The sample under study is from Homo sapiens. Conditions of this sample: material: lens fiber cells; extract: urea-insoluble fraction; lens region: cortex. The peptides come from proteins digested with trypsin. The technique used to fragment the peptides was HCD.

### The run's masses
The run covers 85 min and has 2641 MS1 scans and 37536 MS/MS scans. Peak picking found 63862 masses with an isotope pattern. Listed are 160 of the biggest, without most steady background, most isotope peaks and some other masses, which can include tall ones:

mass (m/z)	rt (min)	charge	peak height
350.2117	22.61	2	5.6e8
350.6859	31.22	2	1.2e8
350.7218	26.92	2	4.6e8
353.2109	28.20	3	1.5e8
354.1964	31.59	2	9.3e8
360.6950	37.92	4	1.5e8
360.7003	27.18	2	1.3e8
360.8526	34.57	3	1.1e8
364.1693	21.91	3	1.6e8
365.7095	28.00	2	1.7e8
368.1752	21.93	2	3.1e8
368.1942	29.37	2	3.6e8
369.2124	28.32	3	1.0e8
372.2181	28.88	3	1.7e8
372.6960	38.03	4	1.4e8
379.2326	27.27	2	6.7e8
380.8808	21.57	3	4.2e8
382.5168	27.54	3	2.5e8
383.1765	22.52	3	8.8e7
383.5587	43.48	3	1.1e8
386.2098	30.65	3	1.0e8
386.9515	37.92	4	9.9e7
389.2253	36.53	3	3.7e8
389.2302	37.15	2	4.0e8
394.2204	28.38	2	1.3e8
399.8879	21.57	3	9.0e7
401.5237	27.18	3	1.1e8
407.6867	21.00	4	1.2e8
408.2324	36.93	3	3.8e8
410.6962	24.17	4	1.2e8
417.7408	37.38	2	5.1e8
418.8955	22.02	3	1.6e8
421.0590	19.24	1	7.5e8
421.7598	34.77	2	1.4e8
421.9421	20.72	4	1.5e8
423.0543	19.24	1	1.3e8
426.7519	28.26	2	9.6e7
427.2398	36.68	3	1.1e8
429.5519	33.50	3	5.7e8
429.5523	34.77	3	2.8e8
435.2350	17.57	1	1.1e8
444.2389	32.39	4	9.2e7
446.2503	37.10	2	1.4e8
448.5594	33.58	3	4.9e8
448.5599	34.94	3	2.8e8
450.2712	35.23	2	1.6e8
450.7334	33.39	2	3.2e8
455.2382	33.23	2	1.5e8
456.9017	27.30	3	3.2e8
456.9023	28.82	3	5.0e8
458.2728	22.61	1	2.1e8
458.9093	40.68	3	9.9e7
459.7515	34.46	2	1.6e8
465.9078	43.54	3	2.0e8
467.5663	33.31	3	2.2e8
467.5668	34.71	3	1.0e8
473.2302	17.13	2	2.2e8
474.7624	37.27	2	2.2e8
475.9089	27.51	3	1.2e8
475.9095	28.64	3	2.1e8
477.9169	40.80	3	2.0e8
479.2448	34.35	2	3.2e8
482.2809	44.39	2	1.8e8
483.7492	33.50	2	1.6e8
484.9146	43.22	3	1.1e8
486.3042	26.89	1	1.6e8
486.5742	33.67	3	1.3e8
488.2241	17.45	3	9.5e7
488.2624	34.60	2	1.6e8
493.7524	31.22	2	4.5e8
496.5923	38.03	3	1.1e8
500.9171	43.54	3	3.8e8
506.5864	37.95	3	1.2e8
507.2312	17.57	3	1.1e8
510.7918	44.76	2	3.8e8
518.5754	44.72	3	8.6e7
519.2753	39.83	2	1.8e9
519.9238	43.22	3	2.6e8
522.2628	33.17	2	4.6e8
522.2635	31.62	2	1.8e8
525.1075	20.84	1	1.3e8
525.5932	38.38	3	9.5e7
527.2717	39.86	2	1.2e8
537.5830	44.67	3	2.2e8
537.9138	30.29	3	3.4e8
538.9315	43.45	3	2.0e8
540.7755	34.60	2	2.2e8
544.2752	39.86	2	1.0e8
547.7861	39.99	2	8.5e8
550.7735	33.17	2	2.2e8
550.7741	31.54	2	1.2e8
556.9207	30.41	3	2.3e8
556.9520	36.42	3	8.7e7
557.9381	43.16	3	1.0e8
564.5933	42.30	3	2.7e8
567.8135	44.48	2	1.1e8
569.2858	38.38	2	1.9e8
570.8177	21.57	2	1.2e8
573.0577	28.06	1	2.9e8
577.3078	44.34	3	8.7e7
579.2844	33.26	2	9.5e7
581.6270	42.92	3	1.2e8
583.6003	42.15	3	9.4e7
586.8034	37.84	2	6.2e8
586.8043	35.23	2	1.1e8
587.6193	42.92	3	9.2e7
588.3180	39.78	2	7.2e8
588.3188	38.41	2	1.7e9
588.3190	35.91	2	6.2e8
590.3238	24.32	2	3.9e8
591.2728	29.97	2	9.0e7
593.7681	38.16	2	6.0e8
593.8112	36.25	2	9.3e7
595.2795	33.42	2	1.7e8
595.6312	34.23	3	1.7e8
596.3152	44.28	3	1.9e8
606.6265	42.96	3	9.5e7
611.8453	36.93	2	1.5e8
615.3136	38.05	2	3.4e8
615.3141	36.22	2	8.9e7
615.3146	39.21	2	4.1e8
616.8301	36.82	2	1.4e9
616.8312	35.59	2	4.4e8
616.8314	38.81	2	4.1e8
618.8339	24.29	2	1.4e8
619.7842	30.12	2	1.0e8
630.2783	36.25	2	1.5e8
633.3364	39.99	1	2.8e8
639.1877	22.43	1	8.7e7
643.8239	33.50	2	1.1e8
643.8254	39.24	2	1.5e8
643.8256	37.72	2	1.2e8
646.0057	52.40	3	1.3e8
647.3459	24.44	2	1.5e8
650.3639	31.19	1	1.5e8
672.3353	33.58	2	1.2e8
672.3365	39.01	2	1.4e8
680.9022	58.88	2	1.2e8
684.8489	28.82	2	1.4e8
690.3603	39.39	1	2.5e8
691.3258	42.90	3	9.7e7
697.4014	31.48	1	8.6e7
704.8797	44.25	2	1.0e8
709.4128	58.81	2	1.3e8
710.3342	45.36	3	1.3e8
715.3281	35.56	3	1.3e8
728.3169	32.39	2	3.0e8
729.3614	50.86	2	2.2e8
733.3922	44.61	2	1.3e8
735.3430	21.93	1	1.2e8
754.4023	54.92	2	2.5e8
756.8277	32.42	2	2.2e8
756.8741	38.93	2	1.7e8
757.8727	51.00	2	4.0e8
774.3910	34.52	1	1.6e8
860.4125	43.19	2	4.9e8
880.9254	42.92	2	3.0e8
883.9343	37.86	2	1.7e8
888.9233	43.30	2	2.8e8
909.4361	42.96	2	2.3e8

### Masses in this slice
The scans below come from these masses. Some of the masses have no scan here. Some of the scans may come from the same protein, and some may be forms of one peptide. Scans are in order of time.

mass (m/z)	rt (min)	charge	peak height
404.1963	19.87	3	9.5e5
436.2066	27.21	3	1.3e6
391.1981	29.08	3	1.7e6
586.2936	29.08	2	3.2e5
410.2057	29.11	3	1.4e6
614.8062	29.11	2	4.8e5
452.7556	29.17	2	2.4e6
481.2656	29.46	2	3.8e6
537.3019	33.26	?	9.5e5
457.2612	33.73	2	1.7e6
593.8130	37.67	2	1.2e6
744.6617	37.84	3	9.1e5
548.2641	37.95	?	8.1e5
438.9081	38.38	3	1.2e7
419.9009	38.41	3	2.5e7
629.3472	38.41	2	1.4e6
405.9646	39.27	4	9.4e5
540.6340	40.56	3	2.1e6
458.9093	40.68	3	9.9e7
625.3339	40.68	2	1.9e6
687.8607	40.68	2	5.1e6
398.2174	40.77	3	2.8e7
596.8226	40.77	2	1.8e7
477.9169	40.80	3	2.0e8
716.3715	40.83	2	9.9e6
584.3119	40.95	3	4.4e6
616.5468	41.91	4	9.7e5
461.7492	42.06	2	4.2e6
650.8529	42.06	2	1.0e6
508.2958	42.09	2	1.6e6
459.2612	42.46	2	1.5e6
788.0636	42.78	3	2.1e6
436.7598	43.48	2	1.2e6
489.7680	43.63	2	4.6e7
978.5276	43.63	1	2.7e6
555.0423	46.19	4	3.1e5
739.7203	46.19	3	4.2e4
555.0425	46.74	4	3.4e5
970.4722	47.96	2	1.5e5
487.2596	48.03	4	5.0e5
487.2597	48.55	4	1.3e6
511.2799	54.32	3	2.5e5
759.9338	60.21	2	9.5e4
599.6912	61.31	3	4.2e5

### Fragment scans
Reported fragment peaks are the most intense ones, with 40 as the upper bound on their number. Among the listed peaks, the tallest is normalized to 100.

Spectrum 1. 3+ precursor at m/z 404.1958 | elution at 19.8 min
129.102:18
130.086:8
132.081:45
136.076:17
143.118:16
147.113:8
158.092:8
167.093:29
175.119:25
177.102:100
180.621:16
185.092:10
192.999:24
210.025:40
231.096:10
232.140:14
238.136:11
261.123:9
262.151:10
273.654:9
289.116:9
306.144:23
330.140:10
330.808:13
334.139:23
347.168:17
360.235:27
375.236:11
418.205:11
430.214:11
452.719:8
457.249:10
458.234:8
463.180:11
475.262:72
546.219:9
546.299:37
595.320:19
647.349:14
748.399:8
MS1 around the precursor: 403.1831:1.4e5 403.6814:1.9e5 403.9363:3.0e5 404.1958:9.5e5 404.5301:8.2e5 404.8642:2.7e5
Matched peaks: y1 +K = 147.113, y3 +GR = 360.235, y3 2+ = 180.621, y4 +D = 475.262, y4 2+ = 238.136, y5 +A = 546.299, y5 2+ = 273.654, y6 +T = 647.349, y7 +T = 748.399, b2 +(cam)-FE = 334.139, b3 +E = 463.180, y1-H2O = 129.102, y1-NH3 = 130.086, y4-H2O = 457.249, y4-NH3 = 458.234, y8-H2O 2+ = 430.214, b4-H2O = 546.219, a1 = 177.102, a2 = 306.144, internal ET = 231.096
Sequence: (cam)-FEETTADGRK (70%)
From: Fatty acid-binding protein 5 (FABP5, Q01469), if the peptide is right

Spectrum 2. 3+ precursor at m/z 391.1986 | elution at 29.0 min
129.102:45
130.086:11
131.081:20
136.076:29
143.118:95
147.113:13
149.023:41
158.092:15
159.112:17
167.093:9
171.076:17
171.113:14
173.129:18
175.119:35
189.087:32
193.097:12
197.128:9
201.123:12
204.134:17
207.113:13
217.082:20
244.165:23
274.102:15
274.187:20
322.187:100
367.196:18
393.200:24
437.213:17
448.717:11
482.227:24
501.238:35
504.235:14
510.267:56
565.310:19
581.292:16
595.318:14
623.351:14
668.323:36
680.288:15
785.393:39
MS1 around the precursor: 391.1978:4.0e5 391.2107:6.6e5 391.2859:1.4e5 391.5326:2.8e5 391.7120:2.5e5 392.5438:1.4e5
Matched peaks: y1 +R = 175.119, y2 +F = 322.187, y3 +D = 437.213, y4 +K = 565.310, y6 +GY = 785.393, y6 2+ = 393.200, y8 2+ +SE = 501.238, b2 +AV = 171.113, y1-NH3 = 158.092, y7-H2O 2+ = 448.717, a2 = 143.118, internal SE-CO = 189.087, internal SE = 217.082, internal SEG = 274.102, imm. Y = 136.076
Sequence: AVSEGYKDFR (99%)
From: Cytidine deaminase (CDA, P32320)

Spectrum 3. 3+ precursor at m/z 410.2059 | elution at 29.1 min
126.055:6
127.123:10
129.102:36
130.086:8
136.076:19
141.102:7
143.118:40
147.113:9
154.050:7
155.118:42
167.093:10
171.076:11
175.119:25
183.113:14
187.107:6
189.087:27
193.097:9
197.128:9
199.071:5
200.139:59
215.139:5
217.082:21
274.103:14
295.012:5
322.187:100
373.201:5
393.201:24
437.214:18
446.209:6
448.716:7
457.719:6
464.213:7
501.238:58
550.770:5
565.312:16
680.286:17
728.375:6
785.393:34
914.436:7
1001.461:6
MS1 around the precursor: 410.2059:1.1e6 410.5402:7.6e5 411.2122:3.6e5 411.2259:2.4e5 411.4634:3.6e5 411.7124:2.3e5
Relative to scan 2, the neutral mass is about 57.02 Da heavier. Recurring here: scan 2's y1, y2, y3, y4, y6 and y6 2+.
Matched peaks: y1 +R = 175.119, y2 +F = 322.187, y3 +D = 437.214, y4 +K = 565.312, y5 +Y = 728.375, y6 +G = 785.393, y6 2+ = 393.201, y7 +E = 914.436, y7 2+ = 457.719, y8 +S = 1001.461, y9 2+ +V = 550.770, b5 = 501.238, y7-H2O 2+ = 448.716, a2 = 200.139, internal VS = 187.107, internal SE-CO = 189.087, internal SE-H2O = 199.071, internal SE = 217.082, internal SEG = 274.103, internal GYKD = 464.213, imm. Y = 136.076
Sequence: (cam)-AVSEGYKDFR (90%)
From: Cytidine deaminase (CDA, P32320)

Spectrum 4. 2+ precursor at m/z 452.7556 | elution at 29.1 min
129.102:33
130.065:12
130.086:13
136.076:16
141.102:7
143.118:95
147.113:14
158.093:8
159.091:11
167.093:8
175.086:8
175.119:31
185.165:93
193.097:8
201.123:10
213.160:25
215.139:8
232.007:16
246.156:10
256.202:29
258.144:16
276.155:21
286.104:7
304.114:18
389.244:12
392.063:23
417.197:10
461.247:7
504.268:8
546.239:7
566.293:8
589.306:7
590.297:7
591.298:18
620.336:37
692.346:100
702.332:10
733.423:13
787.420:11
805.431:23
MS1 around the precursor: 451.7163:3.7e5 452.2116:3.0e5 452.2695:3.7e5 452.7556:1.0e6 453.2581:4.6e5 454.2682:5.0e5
Matched peaks: y1 +K = 147.113, y2 +E = 276.155, y4 +DI = 504.268, y5 +S = 591.298, y6 +T = 692.346, y7 +L = 805.431, b2 +VL = 213.160, y1-H2O = 129.102, y1-NH3 = 130.086, y2-H2O = 258.144, y7-H2O = 787.420, a2 = 185.165, internal LT = 215.139, internal TSD-H2O = 286.104, internal TSD = 304.114, internal LTSD = 417.197
Sequence: VLTSDIEK (99%)
From: NADP-dependent malic enzyme (ME1, P48163)

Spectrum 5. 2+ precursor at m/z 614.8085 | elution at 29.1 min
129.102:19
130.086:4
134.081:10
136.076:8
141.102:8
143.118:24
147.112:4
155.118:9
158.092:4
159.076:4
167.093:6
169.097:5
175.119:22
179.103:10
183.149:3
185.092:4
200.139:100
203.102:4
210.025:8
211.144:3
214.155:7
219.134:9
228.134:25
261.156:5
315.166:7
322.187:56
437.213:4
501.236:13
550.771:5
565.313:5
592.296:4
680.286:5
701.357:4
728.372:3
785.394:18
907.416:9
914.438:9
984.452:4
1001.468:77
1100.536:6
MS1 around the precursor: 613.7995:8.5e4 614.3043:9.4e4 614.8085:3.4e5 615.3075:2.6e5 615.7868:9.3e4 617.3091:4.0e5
The same neutral mass as scan 3, in a different charge state and at about the same time. The peaks in common include scan 3's y2, y3, y4, y5, y6, y7, y8 and y9 2+.
Matched peaks: y1 +R = 175.119, y2 +F = 322.187, y3 +D = 437.213, y4 +K = 565.313, y5 +Y = 728.372, y6 +G = 785.394, y7 +E = 914.438, y8 +S = 1001.468, y9 +V = 1100.536, y9 2+ = 550.771, b2 +(cam)-AV = 228.134, b3 +S = 315.166, b8 = 907.416, y1-NH3 = 158.092, a2 = 200.139, imm. Y = 136.076
Sequence: (cam)-AVSEGYKDFR (85%)
From: Cytidine deaminase (CDA, P32320)

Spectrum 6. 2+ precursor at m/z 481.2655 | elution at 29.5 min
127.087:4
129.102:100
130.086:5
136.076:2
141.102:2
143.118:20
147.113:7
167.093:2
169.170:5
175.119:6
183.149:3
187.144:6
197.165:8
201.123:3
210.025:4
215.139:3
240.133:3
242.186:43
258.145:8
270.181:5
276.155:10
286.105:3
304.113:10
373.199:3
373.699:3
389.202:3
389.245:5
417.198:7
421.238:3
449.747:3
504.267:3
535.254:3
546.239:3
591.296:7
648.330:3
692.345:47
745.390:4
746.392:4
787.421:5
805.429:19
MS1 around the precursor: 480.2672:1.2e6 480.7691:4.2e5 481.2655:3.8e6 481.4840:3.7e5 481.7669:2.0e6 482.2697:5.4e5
Against scan 4, the neutral mass is about 57.02 Da heavier. Shared peaks include that scan's y1, y2, y4, y5, y6 and y7. Moved by the same mass: scan 4's b2 to 270.181.
Matched peaks: y1 +K = 147.113, y2 +E = 276.155, y4 +DI = 504.267, y5 +S = 591.296, y6 +T = 692.345, y7 +L = 805.429, b2 +(cam)-VL = 270.181, y1-NH3 = 130.086, y2-H2O = 258.145, y7-H2O = 787.421, a1 = 129.102, a2 = 242.186, internal LT-CO = 187.144, internal LT = 215.139, internal TSD-H2O = 286.105, internal TSD = 304.113, internal LTSD = 417.198
Sequence: (cam)-VLTSDIEK (85%)
From: NADP-dependent malic enzyme (ME1, P48163)

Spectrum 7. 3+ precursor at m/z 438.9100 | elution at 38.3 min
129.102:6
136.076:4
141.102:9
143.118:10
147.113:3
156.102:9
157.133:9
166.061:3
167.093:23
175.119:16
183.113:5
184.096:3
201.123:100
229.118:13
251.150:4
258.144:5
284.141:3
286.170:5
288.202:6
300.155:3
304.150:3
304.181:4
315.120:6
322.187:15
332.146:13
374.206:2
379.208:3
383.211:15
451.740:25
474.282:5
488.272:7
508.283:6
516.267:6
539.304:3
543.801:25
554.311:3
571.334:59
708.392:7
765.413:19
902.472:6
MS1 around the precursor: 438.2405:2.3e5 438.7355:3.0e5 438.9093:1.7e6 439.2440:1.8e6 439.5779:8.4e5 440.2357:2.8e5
Matched peaks: y1 +R = 175.119, y2 +I = 288.202, y3 +W = 474.282, y4 +P = 571.334, y4 2+ = 286.170, y5 +H(cam) = 765.413, y5 2+ = 383.211, y6 +H = 902.472, y6 2+ = 451.740, y7 2+ +I = 508.283, y8 2+ +A = 543.801, b2 +DI = 229.118, b3 +A = 300.155, y4-NH3 = 554.311, a2 = 201.123, internal IH = 251.150, internal PW = 284.141, internal HH(cam)-CO = 304.150, internal AIH = 322.187, internal HH(cam) = 332.146, internal AIHH(cam) = 516.267
Sequence: DIAIHH(cam)PWIR (75%)
From: Alpha-crystallin B chain (CRYAB, P02511), if the peptide is right

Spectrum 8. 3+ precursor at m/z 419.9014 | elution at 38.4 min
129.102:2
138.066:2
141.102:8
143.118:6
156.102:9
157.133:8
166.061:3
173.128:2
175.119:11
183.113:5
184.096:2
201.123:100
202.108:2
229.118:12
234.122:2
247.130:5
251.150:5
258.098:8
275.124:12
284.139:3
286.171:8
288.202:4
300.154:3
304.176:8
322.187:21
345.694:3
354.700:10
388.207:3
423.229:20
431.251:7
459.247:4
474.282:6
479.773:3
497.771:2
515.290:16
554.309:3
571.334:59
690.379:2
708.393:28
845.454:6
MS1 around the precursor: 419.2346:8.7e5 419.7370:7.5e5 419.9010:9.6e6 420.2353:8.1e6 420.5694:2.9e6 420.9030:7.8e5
Matched peaks: y1 +R = 175.119, y2 +I = 288.202, y3 +W = 474.282, y4 +P = 571.334, y4 2+ = 286.171, y5 +H = 708.393, y5 2+ = 354.700, y6 +H = 845.454, y6 2+ = 423.229, y7 2+ +I = 479.773, y8 2+ +A = 515.290, b2 +DI = 229.118, b3 +A = 300.154, y4-NH3 = 554.309, a2 = 201.123, internal HH-CO = 247.130, internal IH = 251.150, internal HH = 275.124, internal PW = 284.139, internal AIH = 322.187, internal IHH = 388.207, internal AIHH = 459.247
Sequence: DIAIHHPWIR (99%)
From: Alpha-crystallin B chain (CRYAB, P02511)

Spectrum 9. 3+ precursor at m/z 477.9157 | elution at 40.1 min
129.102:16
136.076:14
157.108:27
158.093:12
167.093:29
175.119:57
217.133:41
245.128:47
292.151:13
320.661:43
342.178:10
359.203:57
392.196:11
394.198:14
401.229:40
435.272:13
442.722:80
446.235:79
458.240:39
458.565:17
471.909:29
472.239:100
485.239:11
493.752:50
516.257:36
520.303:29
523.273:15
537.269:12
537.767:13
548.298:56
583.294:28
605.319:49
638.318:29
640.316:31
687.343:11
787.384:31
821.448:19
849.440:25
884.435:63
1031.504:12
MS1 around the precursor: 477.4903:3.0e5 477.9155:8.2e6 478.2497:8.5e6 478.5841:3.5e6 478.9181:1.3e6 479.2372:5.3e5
Matched peaks: y1 +R = 175.119, y3 +PS = 359.203, y4 +S = 446.235, y5 +H(cam) = 640.316, y5 2+ = 320.661, y6 +F = 787.384, y6 2+ = 394.198, y7 +P = 884.435, y7 2+ = 442.722, y8 +F = 1031.504, y8 2+ = 516.257, y10 2+ +PF = 638.318, b3 +RPF = 401.229, b4 +F = 548.298, b7 2+ +PFH(cam) = 493.752, b8 2+ +S = 537.269, y1-H2O = 157.108, y1-NH3 = 158.093, y3-NH3 = 342.178, b7-NH3 2+ = 485.239, a4 = 520.303, precursor-H2O 3+ = 471.909, precursor-NH3 3+ = 472.239, internal PF-CO = 217.133, internal PF = 245.128, internal PFF = 392.196, b8 2+ M+1 = 537.767
Sequence: RPFFPFH(cam)SPSR (55%)
From: Alpha-crystallin B chain (CRYAB, P02511), if the peptide is right

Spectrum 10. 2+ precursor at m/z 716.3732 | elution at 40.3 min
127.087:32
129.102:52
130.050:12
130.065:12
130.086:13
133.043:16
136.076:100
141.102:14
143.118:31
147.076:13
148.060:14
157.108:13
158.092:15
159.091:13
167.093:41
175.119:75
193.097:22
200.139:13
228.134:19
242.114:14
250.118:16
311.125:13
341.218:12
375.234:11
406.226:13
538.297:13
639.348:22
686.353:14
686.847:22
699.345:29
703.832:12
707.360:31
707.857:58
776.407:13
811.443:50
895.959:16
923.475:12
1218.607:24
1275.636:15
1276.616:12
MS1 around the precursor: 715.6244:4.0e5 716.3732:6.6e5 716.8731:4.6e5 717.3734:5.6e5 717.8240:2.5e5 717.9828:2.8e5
Matched peaks: y1 +R = 175.119, y10 = 1275.636, y1-H2O = 157.108, y1-NH3 = 158.092, precursor-H2O 2+ = 707.360, precursor-NH3 2+ = 707.857
Sequence: RPFFPFH(cam)SPSR (30%)
From: Alpha-crystallin B chain (CRYAB, P02511), if the peptide is right

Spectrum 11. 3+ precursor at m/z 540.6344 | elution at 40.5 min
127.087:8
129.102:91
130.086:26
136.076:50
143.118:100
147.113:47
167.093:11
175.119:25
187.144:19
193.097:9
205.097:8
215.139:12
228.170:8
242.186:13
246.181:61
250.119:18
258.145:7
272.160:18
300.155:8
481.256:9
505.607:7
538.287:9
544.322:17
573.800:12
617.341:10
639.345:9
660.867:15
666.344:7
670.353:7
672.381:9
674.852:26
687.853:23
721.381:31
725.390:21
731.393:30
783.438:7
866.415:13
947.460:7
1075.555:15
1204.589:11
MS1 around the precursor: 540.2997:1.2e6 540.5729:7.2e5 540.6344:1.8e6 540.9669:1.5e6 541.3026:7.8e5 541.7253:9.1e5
Matched peaks: y1 +K = 147.113, y2 +V = 246.181, y11 2+ = 660.867, y12 2+ +E = 725.390, b2 +(cam)-LE = 300.155, b9 2+ = 573.800, b11 2+ +LD = 687.853, y1-H2O = 129.102, y1-NH3 = 130.086, y2-H2O = 228.170, a1 = 143.118, a2 = 272.160
Sequence: (cam)-LEKDRFSVNLDVK (35%)
From: Alpha-crystallin B chain (CRYAB, P02511), if the peptide is right

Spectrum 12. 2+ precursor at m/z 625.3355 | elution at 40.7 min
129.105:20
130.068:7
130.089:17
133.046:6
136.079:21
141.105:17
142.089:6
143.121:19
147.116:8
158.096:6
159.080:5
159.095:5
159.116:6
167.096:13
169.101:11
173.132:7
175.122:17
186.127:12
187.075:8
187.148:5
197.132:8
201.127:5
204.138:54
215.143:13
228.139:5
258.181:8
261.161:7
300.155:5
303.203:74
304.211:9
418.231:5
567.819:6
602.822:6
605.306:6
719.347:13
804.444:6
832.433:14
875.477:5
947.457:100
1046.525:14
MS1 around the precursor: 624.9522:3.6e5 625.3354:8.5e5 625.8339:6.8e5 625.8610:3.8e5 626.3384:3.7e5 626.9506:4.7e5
Matched peaks: -
Sequence: no reliable match

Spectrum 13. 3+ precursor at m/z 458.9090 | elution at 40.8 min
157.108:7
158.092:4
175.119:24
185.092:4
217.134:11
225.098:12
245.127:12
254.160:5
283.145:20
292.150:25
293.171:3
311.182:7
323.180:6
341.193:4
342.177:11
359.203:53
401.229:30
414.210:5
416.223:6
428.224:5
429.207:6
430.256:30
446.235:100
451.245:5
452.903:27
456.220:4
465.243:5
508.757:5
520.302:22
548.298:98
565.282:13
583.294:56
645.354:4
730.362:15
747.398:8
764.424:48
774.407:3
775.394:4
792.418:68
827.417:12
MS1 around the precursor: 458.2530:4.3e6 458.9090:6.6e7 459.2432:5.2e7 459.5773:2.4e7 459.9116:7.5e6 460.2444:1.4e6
Matched peaks: y1 +R = 175.119, y3 +PS = 359.203, y4 +S = 446.235, y5 +H = 583.294, y5 2+ = 292.150, y6 +F = 730.362, y7 +P = 827.417, y7 2+ = 414.210, b2 +RP = 254.160, b3 +F = 401.229, b4 +F = 548.298, b5 +P = 645.354, b5 2+ = 323.180, b6 +F = 792.418, b7 2+ +H = 465.243, b8 2+ +S = 508.757, y1-H2O = 157.108, y1-NH3 = 158.092, y2-NH3 = 245.127, y3-H2O = 341.193, y3-NH3 = 342.177, y4-H2O = 428.224, y4-NH3 = 429.207, y5-H2O = 565.282, y5-H2O 2+ = 283.145, b6-H2O = 774.407, b6-NH3 = 775.394, a4 = 520.302, a6 = 764.424, precursor-H2O 3+ = 452.903, internal SP = 185.092, internal HS = 225.098
Sequence: RPFFPFHSPSR (99%)
From: Alpha-crystallin B chain (CRYAB, P02511)

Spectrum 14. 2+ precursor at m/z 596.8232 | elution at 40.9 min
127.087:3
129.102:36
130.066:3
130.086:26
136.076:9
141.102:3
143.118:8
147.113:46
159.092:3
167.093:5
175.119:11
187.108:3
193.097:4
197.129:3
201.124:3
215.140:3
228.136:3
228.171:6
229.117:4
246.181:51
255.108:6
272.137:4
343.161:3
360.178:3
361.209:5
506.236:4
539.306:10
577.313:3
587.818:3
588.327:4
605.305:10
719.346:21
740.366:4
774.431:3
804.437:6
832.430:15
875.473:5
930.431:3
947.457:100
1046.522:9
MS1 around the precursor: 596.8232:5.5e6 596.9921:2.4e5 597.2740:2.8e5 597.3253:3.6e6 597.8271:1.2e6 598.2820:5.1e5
Matched peaks: y1 +K = 147.113, y2 +V = 246.181, y3 +D = 361.209, y7 = 774.431, y9 2+ +RF = 539.306, b2 +DR = 272.137, b4 +FS = 506.236, b5 +V = 605.305, b6 +N = 719.346, b6 2+ = 360.178, b7 +L = 832.430, b8 +D = 947.457, b9 +V = 1046.522, y1-H2O = 129.102, y1-NH3 = 130.086, y2-H2O = 228.171, b2-NH3 = 255.108, b8-NH3 = 930.431, a5 = 577.313, a7 = 804.437, precursor-H2O 2+ = 587.818, internal SV = 187.108, internal LD-CO = 201.124, internal NL = 228.136, internal LD = 229.117, internal NLD = 343.161
Sequence: DRFSVNLDVK (99%)
From: Alpha-crystallin B chain (CRYAB, P02511)

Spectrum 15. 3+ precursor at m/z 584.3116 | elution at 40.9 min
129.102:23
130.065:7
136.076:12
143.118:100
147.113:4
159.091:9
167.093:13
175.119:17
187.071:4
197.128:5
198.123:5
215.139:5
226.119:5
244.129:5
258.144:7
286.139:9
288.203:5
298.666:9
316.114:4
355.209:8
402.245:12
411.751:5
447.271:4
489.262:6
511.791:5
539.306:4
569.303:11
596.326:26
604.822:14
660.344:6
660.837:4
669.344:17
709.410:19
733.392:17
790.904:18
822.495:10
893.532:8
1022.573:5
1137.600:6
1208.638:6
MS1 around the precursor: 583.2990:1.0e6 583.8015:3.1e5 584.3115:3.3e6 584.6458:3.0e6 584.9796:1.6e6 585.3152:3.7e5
Matched peaks: y1 +K = 147.113, b6 = 709.410, b6 2+ = 355.209, b7 +L = 822.495, b7 2+ = 411.751, b8 +A = 893.532, b8 2+ = 447.271, b9 +E = 1022.573, b9 2+ = 511.791, b10 +D = 1137.600, b10 2+ = 569.303, y1-H2O = 129.102, y2-NH3 = 258.144, internal AED = 316.114, imm. W = 159.091
Sequence: TVPWKPLAEDSPPGQK selected as M+1 (40%)
From: GPI alpha-1,6-mannosyltransferase 2 (PIGV, Q9NUD9), if the peptide is right

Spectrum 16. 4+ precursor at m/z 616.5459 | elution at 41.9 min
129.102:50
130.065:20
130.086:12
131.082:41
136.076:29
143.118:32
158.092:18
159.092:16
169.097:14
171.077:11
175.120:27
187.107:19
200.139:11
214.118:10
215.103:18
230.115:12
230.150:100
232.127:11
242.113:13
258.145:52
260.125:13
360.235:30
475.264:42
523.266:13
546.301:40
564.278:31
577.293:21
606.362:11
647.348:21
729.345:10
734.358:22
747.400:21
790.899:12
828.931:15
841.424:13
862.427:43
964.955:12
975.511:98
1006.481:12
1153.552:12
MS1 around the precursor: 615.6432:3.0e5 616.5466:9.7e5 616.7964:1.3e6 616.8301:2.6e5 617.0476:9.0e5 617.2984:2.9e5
Matched peaks: y3 +GRK = 360.235, y4 +D = 475.264, y4 3+ = 159.092, y5 +A = 546.301, y6 +T = 647.348, y9 +EET = 1006.481, y10 +F = 1153.552, y13 2+ +GEK = 734.358, y14 2+ +L = 790.899, y15 2+ +T = 841.424, y17 2+ +SC(cam) = 964.955, b2 +(cam)-TT = 260.125, b12 2+ = 729.345, y1-H2O = 129.102, y1-NH3 = 130.086, b2-H2O = 242.113, a1 = 131.082, a2 = 232.127
Sequence: (cam)-TTQFSC(cam)TLGEKFEETTADGRK (65%)
From: Fatty acid-binding protein 5 (FABP5, Q01469), if the peptide is right

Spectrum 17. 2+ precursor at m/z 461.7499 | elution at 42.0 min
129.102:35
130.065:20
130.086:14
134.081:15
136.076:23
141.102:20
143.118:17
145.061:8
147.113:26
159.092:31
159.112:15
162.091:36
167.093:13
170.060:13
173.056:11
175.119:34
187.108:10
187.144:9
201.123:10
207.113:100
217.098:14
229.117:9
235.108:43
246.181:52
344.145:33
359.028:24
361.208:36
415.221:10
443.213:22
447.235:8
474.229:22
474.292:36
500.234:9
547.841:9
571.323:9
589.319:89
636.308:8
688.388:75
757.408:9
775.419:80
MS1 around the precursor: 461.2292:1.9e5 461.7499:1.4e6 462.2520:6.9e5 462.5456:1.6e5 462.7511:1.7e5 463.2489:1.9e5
Compared with scan 14, this peptide measures about 270.15 Da lighter. The peaks in common include scan 14's y1, y2 and y3.
Matched peaks: y1 +K = 147.113, y2 +V = 246.181, y3 +D = 361.208, y4 +L = 474.292, y5 +N(deam) = 589.319, y6 +V = 688.388, y7 +S = 775.419, b2 +FS = 235.108, y1-H2O = 129.102, y1-NH3 = 130.086, y7-H2O = 757.408, b2-H2O = 217.098, a2 = 207.113, internal SV-CO = 159.112, internal SV = 187.108, internal N(deam)L-CO = 201.123, internal N(deam)L = 229.117, internal N(deam)LD = 344.145, internal SVN(deam)L = 415.221, internal VN(deam)LD = 443.213
Sequence: FSVN(deam)LDVK (99%)
From: Alpha-crystallin B chain (CRYAB, P02511)

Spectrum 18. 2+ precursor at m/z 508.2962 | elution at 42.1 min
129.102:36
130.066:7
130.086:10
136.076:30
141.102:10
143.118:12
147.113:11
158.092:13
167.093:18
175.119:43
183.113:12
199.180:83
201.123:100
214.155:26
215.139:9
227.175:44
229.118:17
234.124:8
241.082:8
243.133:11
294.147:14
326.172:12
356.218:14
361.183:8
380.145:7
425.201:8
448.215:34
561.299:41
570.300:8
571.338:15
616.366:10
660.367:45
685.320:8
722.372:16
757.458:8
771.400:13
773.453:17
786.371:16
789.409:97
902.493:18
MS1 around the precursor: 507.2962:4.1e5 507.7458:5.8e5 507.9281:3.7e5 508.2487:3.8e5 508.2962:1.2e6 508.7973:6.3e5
Matched peaks: y1 +R = 175.119, y3 +GE = 361.183, y4 +S = 448.215, y5 +L = 561.299, y6 +V = 660.367, y7 +E = 789.409, y8 +L = 902.493, b2 +LL = 227.175, b3 +E = 356.218, y1-NH3 = 158.092, y7-H2O = 771.400, a2 = 199.180, internal LS-H2O = 183.113, internal LS = 201.123, internal LE-CO = 215.139, internal EV = 229.118, internal LE = 243.133
Sequence: LLEVLSGER (99%)
From: Spectrin beta chain, non-erythrocytic 1 (SPTBN1, Q01082) (or a close relative)

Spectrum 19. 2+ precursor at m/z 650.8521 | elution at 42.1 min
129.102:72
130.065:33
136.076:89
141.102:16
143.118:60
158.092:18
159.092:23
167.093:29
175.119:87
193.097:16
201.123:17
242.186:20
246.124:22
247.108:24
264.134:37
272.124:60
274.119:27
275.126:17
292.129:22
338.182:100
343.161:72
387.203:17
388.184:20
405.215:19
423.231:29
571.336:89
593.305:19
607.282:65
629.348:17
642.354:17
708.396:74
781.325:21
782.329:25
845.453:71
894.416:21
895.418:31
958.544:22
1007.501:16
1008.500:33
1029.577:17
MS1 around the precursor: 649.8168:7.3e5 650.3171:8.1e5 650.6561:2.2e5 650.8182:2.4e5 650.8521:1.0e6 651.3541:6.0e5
Against scan 8, the neutral mass is about 43.01 Da heavier. Recurring here: that scan's y1, y4, y5, y6 and y6 2+. Moved by the same mass: scan 8's b2 to 272.124, b3 to 343.161.
Matched peaks: y1 +R = 175.119, y4 +PWI = 571.336, y5 +H = 708.396, y6 +H = 845.453, y6 2+ = 423.231, y7 +I = 958.544, y8 +A = 1029.577, b2 +(carb)-DI = 272.124, b3 +A = 343.161, b5 +IH = 593.305, y1-NH3 = 158.092, imm. W = 159.092
Sequence: (carb)-DIAIHHPWIR (65%)
From: Alpha-crystallin B chain (CRYAB, P02511), if the peptide is right

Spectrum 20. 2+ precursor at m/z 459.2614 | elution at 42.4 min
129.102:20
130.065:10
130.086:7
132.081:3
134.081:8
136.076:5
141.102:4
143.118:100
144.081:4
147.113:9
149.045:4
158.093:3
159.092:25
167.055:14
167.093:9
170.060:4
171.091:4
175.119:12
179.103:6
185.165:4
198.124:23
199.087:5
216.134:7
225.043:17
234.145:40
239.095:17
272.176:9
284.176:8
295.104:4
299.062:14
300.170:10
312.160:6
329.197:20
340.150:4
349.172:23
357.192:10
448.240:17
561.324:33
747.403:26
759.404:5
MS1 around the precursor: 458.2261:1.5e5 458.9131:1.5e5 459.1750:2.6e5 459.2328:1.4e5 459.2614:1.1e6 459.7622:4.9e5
Matched peaks: y1 +K = 147.113, y2 +S = 234.145, y3 +D = 349.172, y4 +V = 448.240, y5 +L = 561.324, y6 +W = 747.403, b2 +(cam)-IW = 357.192, y1-H2O = 129.102, y1-NH3 = 130.086, y2-H2O = 216.134, a1 = 143.118, a2 = 329.197, internal WL-CO = 272.176, internal WL = 300.170, imm. W = 159.092
Sequence: (cam)-IWLVDSK (90%)
From: NADP-dependent malic enzyme (ME1, P48163)

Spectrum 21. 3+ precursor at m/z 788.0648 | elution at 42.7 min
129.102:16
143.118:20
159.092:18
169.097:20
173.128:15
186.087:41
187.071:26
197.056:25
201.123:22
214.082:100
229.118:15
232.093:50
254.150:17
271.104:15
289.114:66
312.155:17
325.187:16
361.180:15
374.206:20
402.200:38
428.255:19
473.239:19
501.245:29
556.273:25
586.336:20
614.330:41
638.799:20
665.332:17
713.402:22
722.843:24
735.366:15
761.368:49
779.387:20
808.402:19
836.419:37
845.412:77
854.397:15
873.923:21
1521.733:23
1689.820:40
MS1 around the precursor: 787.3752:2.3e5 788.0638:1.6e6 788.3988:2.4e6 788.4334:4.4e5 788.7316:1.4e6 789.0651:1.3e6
Matched peaks: -
Sequence: no peptide assigned

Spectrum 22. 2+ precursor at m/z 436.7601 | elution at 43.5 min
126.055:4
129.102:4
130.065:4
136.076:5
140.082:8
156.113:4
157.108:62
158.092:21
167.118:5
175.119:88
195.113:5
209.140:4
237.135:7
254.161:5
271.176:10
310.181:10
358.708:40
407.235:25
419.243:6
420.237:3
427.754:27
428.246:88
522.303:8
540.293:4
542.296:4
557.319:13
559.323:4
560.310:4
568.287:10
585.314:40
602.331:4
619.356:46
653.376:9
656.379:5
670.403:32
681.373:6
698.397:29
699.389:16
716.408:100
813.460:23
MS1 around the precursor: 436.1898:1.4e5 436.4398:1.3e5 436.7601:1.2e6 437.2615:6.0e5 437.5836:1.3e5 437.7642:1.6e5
Matched peaks: y1 +R = 175.119, y4 +SFL = 522.303, y5 +P = 619.356, y5 2+ = 310.181, y6 +P = 716.408, y6 2+ = 358.708, b2 +RP = 254.161, b5 +PSF = 585.314, b6 +L = 698.397, y1-H2O = 157.108, y1-NH3 = 158.092, y2-NH3 = 271.176, y5-NH3 = 602.331, y6-NH3 = 699.389, b2-NH3 = 237.135, b4-H2O = 420.237, b5-NH3 = 568.287, b6-NH3 = 681.373, a5 = 557.319, a6 = 670.403, precursor-H2O 2+ = 427.754, precursor-NH3 2+ = 428.246, internal PP-CO = 167.118, internal PP = 195.113, internal PPSFL = 542.296
Sequence: RPPSFLR (99%)
From: Alpha-crystallin B chain (CRYAB, P02511)

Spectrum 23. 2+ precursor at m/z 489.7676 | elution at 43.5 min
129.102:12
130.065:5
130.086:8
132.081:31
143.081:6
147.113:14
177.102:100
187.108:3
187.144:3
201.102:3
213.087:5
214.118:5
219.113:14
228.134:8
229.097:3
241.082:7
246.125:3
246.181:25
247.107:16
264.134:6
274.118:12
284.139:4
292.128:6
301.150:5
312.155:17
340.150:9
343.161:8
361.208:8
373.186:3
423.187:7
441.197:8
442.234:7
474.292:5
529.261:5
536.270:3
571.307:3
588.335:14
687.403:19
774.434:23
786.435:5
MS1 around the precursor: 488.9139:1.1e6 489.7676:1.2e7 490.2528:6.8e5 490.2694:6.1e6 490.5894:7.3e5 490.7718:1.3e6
Relative to scan 17, this peptide measures about 56.04 Da heavier. The peaks in common include scan 17's y1, y2, y3 and y4.
Matched peaks: y1 +K = 147.113, y2 +V = 246.181, y3 +D = 361.208, y4 +L = 474.292, y5 +N = 588.335, y6 +V = 687.403, y7 +S = 774.434, b2 +(cam)-FS = 292.128, y1-H2O = 129.102, y1-NH3 = 130.086, y5-NH3 = 571.307, b2-H2O = 274.118, b3-H2O = 373.186, a1 = 177.102, a2 = 264.134, internal SV = 187.108, internal VN = 214.118, internal NL = 228.134, internal SVN = 301.150, internal NLD = 343.161
Sequence: (cam)-FSVNLDVK (85%)
From: Alpha-crystallin B chain (CRYAB, P02511)

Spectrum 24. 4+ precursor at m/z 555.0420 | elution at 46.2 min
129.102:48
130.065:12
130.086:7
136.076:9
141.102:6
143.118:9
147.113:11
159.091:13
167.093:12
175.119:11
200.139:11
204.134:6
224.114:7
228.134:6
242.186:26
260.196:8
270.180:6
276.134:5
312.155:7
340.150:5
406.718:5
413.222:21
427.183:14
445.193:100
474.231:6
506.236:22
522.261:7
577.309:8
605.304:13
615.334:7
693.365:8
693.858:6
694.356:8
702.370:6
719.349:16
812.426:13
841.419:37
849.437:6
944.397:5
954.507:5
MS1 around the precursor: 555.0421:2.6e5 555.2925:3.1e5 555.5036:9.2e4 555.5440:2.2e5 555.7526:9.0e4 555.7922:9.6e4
Compared with scan 14, the neutral mass is about 1024.51 Da heavier. Recurring here: that scan's b4, b5, b6 and y1.
Matched peaks: y1 +K = 147.113, y2 +L = 260.196, y5 +PEE = 615.334, y6 +S = 702.370, y7 +F = 849.437, y8 2+ +H(cam) = 522.261, y11 2+ +DVK = 693.365, b4 = 506.236, b5 +V = 605.304, b6 +N = 719.349, b8 2+ +LD = 474.231, y1-H2O = 129.102, y1-NH3 = 130.086, y2-H2O = 242.186, y9-H2O 2+ = 577.309, b14-H2O 2+ = 841.419
Sequence: DRFSVNLDVKH(cam)FSPEELK (85%)
From: Alpha-crystallin B chain (CRYAB, P02511)

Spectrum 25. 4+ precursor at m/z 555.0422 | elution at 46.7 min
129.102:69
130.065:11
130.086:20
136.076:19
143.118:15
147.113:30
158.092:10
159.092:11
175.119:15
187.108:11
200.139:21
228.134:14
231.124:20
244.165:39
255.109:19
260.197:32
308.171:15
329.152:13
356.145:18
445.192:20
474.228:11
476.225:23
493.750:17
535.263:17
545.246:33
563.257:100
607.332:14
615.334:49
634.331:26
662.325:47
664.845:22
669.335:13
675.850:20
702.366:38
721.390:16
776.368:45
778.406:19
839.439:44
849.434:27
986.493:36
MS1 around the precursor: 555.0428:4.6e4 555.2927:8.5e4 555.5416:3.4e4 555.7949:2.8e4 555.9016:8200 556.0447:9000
The same precursor as scan 24. A modification may sit on another residue here, which would move the fragments between the two sites. The peaks in common include scan 24's y1, y2, y5, y6 and y7.
Matched peaks: y1 +K = 147.113, y2 +L = 260.197, y5 +PEE = 615.334, y5 2+ = 308.171, y6 +S = 702.366, y7 +F = 849.434, y8 +H = 986.493, y8 2+ = 493.750, y10 2+ +VK = 607.332, y11 2+ +D = 664.845, y12 2+ +L = 721.390, y13 2+ +N = 778.406, b3 +(cam)-DRF = 476.225, b4 +S = 563.257, b5 +V = 662.325, b6 +N = 776.368, y1-H2O = 129.102, y1-NH3 = 130.086, b4-H2O = 545.246, b11-H2O 2+ = 675.850, a4 = 535.263, a5 = 634.331, internal SV = 187.108, internal NL-CO = 200.139, internal NL = 228.134, internal PEE = 356.145
Sequence: (cam)-DRFSVNLDVKHFSPEELK (70%)
From: Alpha-crystallin B chain (CRYAB, P02511), if the peptide is right

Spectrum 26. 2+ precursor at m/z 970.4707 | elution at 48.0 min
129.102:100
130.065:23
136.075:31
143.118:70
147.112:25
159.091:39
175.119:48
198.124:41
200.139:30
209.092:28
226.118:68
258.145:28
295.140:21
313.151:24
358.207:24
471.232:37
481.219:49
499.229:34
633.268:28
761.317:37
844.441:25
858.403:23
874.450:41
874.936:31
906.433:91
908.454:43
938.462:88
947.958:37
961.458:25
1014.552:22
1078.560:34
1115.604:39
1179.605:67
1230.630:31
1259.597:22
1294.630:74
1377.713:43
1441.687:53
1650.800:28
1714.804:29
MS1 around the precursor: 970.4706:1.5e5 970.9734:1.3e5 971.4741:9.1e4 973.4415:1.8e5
Matched peaks: y1 +K = 147.112, y7 = 908.454, y9 +GL = 1078.560, y10 +T = 1179.605, y11 +D = 1294.630, y12 +F = 1441.687, y14 +SW = 1714.804, y15 2+ +P = 906.433, b2 +(cam)-AP = 226.118, b3 +S = 313.151, b4 +W = 499.229, b6 +FD = 761.317, y1-H2O = 129.102, y2-H2O = 258.145, y9-CH4SO = 1014.552, y10-CH4SO = 1115.604, y11-CH4SO = 1230.630, y14-CH4SO = 1650.800, b3-H2O = 295.140, b4-H2O = 481.219, a2 = 198.124, a4 = 471.232, precursor-CH4SO 2+ = 938.462, precursor-H2O 2+ = 961.458, internal PSWFD = 633.268, imm. W = 159.091
Sequence: (cam)-APSWFDTGLSEM(ox)RLEK (80%)
From: Alpha-crystallin B chain (CRYAB, P02511), if the peptide is right

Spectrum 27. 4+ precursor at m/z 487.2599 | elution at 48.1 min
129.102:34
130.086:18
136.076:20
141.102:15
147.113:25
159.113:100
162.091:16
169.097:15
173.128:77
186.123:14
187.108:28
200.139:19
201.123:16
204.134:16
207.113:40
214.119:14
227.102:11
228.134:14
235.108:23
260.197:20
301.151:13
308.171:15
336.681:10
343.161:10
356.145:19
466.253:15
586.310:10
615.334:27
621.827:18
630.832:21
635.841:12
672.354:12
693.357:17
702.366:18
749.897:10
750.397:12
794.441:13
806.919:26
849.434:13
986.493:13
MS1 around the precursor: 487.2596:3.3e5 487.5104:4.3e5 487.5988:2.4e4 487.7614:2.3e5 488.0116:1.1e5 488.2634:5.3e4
Against scan 24, this peptide measures about 271.13 Da lighter. The peaks in common include that scan's y1, y2, y5, y6, y7 and y11 2+. Moved by the same mass: scan 24's b4 to 235.108 (b2 here).
Matched peaks: y1 +K = 147.113, y2 +L = 260.197, y5 +PEE = 615.334, y5 2+ = 308.171, y6 +S = 702.366, y7 +F = 849.434, y8 +H = 986.493, y9 2+ +K(cam) = 586.310, y10 2+ +V = 635.841, y11 2+ +D = 693.357, y12 2+ +L = 749.897, y13 2+ +N = 806.919, b2 +FS = 235.108, y1-H2O = 129.102, y1-NH3 = 130.086, a2 = 207.113, internal SVN = 301.151, internal NLD = 343.161, internal PEE = 356.145, y12 2+ M+1 = 750.397
Sequence: FSVNLDVK(cam)HFSPEELK (60%); or FSVNLDVKH(cam)FSPEELK (10%)
From: Alpha-crystallin B chain (CRYAB, P02511), if the peptide is right

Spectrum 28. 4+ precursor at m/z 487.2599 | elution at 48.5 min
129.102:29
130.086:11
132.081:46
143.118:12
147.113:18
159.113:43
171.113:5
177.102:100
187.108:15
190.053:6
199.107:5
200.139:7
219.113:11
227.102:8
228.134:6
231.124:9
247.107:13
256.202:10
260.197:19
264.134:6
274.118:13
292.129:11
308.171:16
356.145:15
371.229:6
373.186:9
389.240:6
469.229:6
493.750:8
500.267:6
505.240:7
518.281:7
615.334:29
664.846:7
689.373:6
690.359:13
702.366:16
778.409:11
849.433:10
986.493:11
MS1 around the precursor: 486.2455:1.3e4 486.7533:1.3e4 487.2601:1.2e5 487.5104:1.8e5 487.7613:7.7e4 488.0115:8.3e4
Compared with scan 24, the neutral mass is about 271.13 Da lighter. The peaks in common include that scan's y1, y2, y5, y6 and y7.
Matched peaks: y1 +K = 147.113, y2 +L = 260.197, y3 +E = 389.240, y4 +E = 518.281, y5 +P = 615.334, y5 2+ = 308.171, y6 +S = 702.366, y7 +F = 849.433, y8 +H = 986.493, y8 2+ = 493.750, y11 2+ +DVK = 664.846, y13 2+ +NL = 778.409, b2 +(cam)-FS = 292.129, b4 +VN = 505.240, y1-H2O = 129.102, y1-NH3 = 130.086, y3-H2O = 371.229, y4-H2O = 500.267, b2-H2O = 274.118, b3-H2O = 373.186, a1 = 177.102, a2 = 264.134, internal SV-CO = 159.113, internal SV = 187.108, internal PE-CO = 199.107, internal NL-CO = 200.139, internal PE = 227.102, internal NL = 228.134, internal PEE = 356.145, internal PEEL = 469.229
Sequence: (cam)-FSVNLDVKHFSPEELK (70%)
From: Alpha-crystallin B chain (CRYAB, P02511), if the peptide is right

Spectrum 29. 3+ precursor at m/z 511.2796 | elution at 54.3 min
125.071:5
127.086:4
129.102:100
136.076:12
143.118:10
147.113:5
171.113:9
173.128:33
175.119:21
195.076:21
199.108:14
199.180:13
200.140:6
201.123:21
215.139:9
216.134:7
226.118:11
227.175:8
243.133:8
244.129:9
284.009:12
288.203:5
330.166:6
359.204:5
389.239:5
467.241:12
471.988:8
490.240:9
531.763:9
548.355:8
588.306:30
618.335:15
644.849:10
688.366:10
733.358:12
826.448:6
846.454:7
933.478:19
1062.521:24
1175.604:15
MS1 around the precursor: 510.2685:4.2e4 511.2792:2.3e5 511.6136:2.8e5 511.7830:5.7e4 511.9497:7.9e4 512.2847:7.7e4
Matched peaks: y1 +R = 175.119, y3 +WE = 490.240, y4 +K = 618.335, y5 +D = 733.358, y6 +L = 846.454, y7 +S = 933.478, y7 2+ = 467.241, y8 +E = 1062.521, y8 2+ = 531.763, y9 +L = 1175.604, y9 2+ = 588.306, y10 2+ +I = 644.849, y11 2+ +S = 688.366, b2 +(cam)-VS = 244.129, b2-H2O = 226.118, a1 = 129.102, a2 = 216.134, internal SI-CO = 173.128, internal IL-CO = 199.180, internal SI = 201.123, internal LE-CO = 215.139, internal IL = 227.175, internal LE = 243.133, internal LES = 330.166
Sequence: (cam)-VSILESLDKWER (85%)
From: cAMP-dependent protein kinase type I-alpha regulatory subunit (PRKAR1A, P10644)

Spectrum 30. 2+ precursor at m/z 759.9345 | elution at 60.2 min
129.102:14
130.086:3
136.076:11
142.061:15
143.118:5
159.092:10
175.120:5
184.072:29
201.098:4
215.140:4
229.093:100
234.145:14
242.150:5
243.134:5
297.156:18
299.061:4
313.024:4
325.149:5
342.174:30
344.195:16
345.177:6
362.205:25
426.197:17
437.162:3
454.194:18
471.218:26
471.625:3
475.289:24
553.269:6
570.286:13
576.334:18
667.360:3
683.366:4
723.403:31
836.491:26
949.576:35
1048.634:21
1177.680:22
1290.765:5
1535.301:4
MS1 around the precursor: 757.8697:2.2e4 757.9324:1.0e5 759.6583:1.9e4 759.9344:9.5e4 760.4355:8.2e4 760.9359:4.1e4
Matched peaks: y2 +SK = 234.145, y3 +Q = 362.205, y4 +I = 475.289, y5 +T = 576.334, y6 +F = 723.403, y7 +L = 836.491, y8 +L = 949.576, y9 +V = 1048.634, y10 +E = 1177.680, y11 +L = 1290.765, b2 +(cam)-GN = 229.093, b3 +L = 342.174, b4 +E = 471.218, b5 +V = 570.286, b6 +L = 683.366, y1-H2O = 129.102, y1-NH3 = 130.086, y3-H2O = 344.195, y3-NH3 = 345.177, b3-NH3 = 325.149, b4-NH3 = 454.194, b5-NH3 = 553.269, a2 = 201.098, internal TI = 215.140, internal IQ = 242.150, internal LE = 243.134
Sequence: (cam)-GNLEVLLFTIQSK (65%)
From: Spectrin beta chain, non-erythrocytic 1 (SPTBN1, Q01082) (or a close relative), if the peptide is right

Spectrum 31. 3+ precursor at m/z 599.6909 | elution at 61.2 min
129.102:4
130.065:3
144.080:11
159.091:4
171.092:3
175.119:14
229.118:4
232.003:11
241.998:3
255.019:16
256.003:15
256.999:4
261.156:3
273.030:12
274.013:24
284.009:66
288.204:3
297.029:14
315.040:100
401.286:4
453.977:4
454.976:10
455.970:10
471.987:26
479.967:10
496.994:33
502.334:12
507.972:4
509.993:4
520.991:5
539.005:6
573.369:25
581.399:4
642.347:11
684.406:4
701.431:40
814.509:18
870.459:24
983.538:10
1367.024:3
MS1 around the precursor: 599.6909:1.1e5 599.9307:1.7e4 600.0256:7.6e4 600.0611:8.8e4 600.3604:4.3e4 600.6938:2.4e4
Matched peaks: y1 +R = 175.119, y2 +I = 288.204, y3 +I = 401.286, y4 +T = 502.334, y5 +A = 573.369, y6 +Q = 701.431, y7 +I = 814.509, b5 = 642.347, b7 +VE = 870.459, b8 +I = 983.538, y6-NH3 = 684.406
Sequence: KE(cam)VEVVEIIQATIIR (30%); or KEVE(cam)VVEIIQATIIR (25%); or (cam)-KEVEVVEIIQATIIR (15%)
From: Major vault protein (MVP, Q14764), if the peptide is right

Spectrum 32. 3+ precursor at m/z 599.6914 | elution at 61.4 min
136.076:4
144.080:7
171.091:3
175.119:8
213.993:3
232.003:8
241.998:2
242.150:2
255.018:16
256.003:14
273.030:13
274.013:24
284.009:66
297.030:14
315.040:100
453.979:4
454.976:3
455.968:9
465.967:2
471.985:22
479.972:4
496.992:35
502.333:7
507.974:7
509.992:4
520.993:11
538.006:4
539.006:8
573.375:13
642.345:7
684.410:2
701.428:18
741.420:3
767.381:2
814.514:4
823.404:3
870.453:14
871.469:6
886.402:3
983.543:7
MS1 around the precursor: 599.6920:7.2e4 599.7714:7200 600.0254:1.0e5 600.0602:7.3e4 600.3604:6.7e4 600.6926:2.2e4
Matched peaks: y1 +R = 175.119, y4 +TII = 502.333, y5 +A = 573.375, y6 +Q = 701.428, y7 +I = 814.514, b5 = 642.345, b6 +V = 741.420, b7 +E = 870.453, b8 +I = 983.543, y6-NH3 = 684.410
Sequence: (cam)-KEVEVVEIIQATIIR (30%); or KE(cam)VEVVEIIQATIIR (15%); or K(cam)EVEVVEIIQATIIR (10%); or KEVE(cam)VVEIIQATIIR (10%)
From: Major vault protein (MVP, Q14764), if the peptide is right

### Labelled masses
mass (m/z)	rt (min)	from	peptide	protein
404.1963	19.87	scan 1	(cam)-FEETTADGRK (uncertain)	FABP5, if the peptide is right
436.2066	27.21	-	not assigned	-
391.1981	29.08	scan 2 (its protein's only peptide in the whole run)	AVSEGYKDFR	CDA (rests on one peptide)
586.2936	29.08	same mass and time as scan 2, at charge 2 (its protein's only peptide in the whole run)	AVSEGYKDFR	CDA (rests on one peptide)
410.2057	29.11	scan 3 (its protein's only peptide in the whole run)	(cam)-AVSEGYKDFR	CDA (rests on one peptide)
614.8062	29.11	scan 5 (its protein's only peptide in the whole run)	(cam)-AVSEGYKDFR	CDA (rests on one peptide)
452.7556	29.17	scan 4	VLTSDIEK	ME1
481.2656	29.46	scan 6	(cam)-VLTSDIEK	ME1
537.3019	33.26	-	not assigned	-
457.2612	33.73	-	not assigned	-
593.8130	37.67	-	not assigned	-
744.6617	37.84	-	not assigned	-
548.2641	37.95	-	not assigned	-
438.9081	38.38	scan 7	DIAIHH(cam)PWIR (uncertain)	CRYAB, if the peptide is right
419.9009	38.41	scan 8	DIAIHHPWIR	CRYAB
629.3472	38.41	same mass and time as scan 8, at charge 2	DIAIHHPWIR	CRYAB
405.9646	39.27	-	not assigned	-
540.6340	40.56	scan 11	(cam)-LEKDRFSVNLDVK (only a guess)	CRYAB, if the peptide is right
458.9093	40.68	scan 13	RPFFPFHSPSR	CRYAB
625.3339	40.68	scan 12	not assigned	-
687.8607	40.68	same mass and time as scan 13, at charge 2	RPFFPFHSPSR	CRYAB
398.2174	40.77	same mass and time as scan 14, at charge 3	DRFSVNLDVK	CRYAB
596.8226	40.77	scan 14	DRFSVNLDVK	CRYAB
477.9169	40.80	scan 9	RPFFPFH(cam)SPSR (uncertain)	CRYAB, if the peptide is right
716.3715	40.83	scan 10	RPFFPFH(cam)SPSR (only a guess)	CRYAB, if the peptide is right
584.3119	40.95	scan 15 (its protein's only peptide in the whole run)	TVPWKPLAEDSPPGQK selected as M+1 (only a guess)	PIGV, if the peptide is right (rests on one peptide)
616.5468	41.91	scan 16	(cam)-TTQFSC(cam)TLGEKFEETTADGRK (uncertain)	FABP5, if the peptide is right
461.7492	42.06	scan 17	FSVN(deam)LDVK	CRYAB
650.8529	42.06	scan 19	(carb)-DIAIHHPWIR (uncertain)	CRYAB, if the peptide is right
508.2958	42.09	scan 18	LLEVLSGER	SPTBN1 (or a close relative)
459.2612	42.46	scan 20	(cam)-IWLVDSK	ME1
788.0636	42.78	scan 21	not assigned	-
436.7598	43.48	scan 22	RPPSFLR	CRYAB
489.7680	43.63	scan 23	(cam)-FSVNLDVK	CRYAB
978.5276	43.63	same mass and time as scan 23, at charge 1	(cam)-FSVNLDVK	CRYAB
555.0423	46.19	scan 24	DRFSVNLDVKH(cam)FSPEELK	CRYAB
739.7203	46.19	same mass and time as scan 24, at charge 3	DRFSVNLDVKH(cam)FSPEELK	CRYAB
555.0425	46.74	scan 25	(cam)-DRFSVNLDVKHFSPEELK (uncertain)	CRYAB, if the peptide is right
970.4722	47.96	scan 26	(cam)-APSWFDTGLSEM(ox)RLEK (uncertain)	CRYAB, if the peptide is right
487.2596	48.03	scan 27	FSVNLDVK(cam)HFSPEELK (uncertain)	CRYAB, if the peptide is right
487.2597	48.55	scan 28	(cam)-FSVNLDVKHFSPEELK (uncertain)	CRYAB, if the peptide is right
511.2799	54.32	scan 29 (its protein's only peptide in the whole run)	(cam)-VSILESLDKWER	PRKAR1A (rests on one peptide)
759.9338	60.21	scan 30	(cam)-GNLEVLLFTIQSK (uncertain)	SPTBN1 (or a close relative), if the peptide is right
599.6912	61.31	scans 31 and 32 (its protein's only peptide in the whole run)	(cam)-KEVEVVEIIQATIIR (only a guess)	MVP, if the peptide is right (rests on one peptide)

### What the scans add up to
- Scans 4, 6 and 20: 2 peptides of NADP-dependent malic enzyme (ME1, P48163). These scans cover residues 89-96 and 331-337 of its 572 residues.
- Scans 8, 13, 14, 17, 22, 23 and 24: 6 peptides of Alpha-crystallin B chain (CRYAB, P02511). These scans cover residues 2-22, 50-56 and 73-90 of its 175 residues. Scans 7, 9, 10, 11, 19, 25, 26, 27 and 28 may belong here too.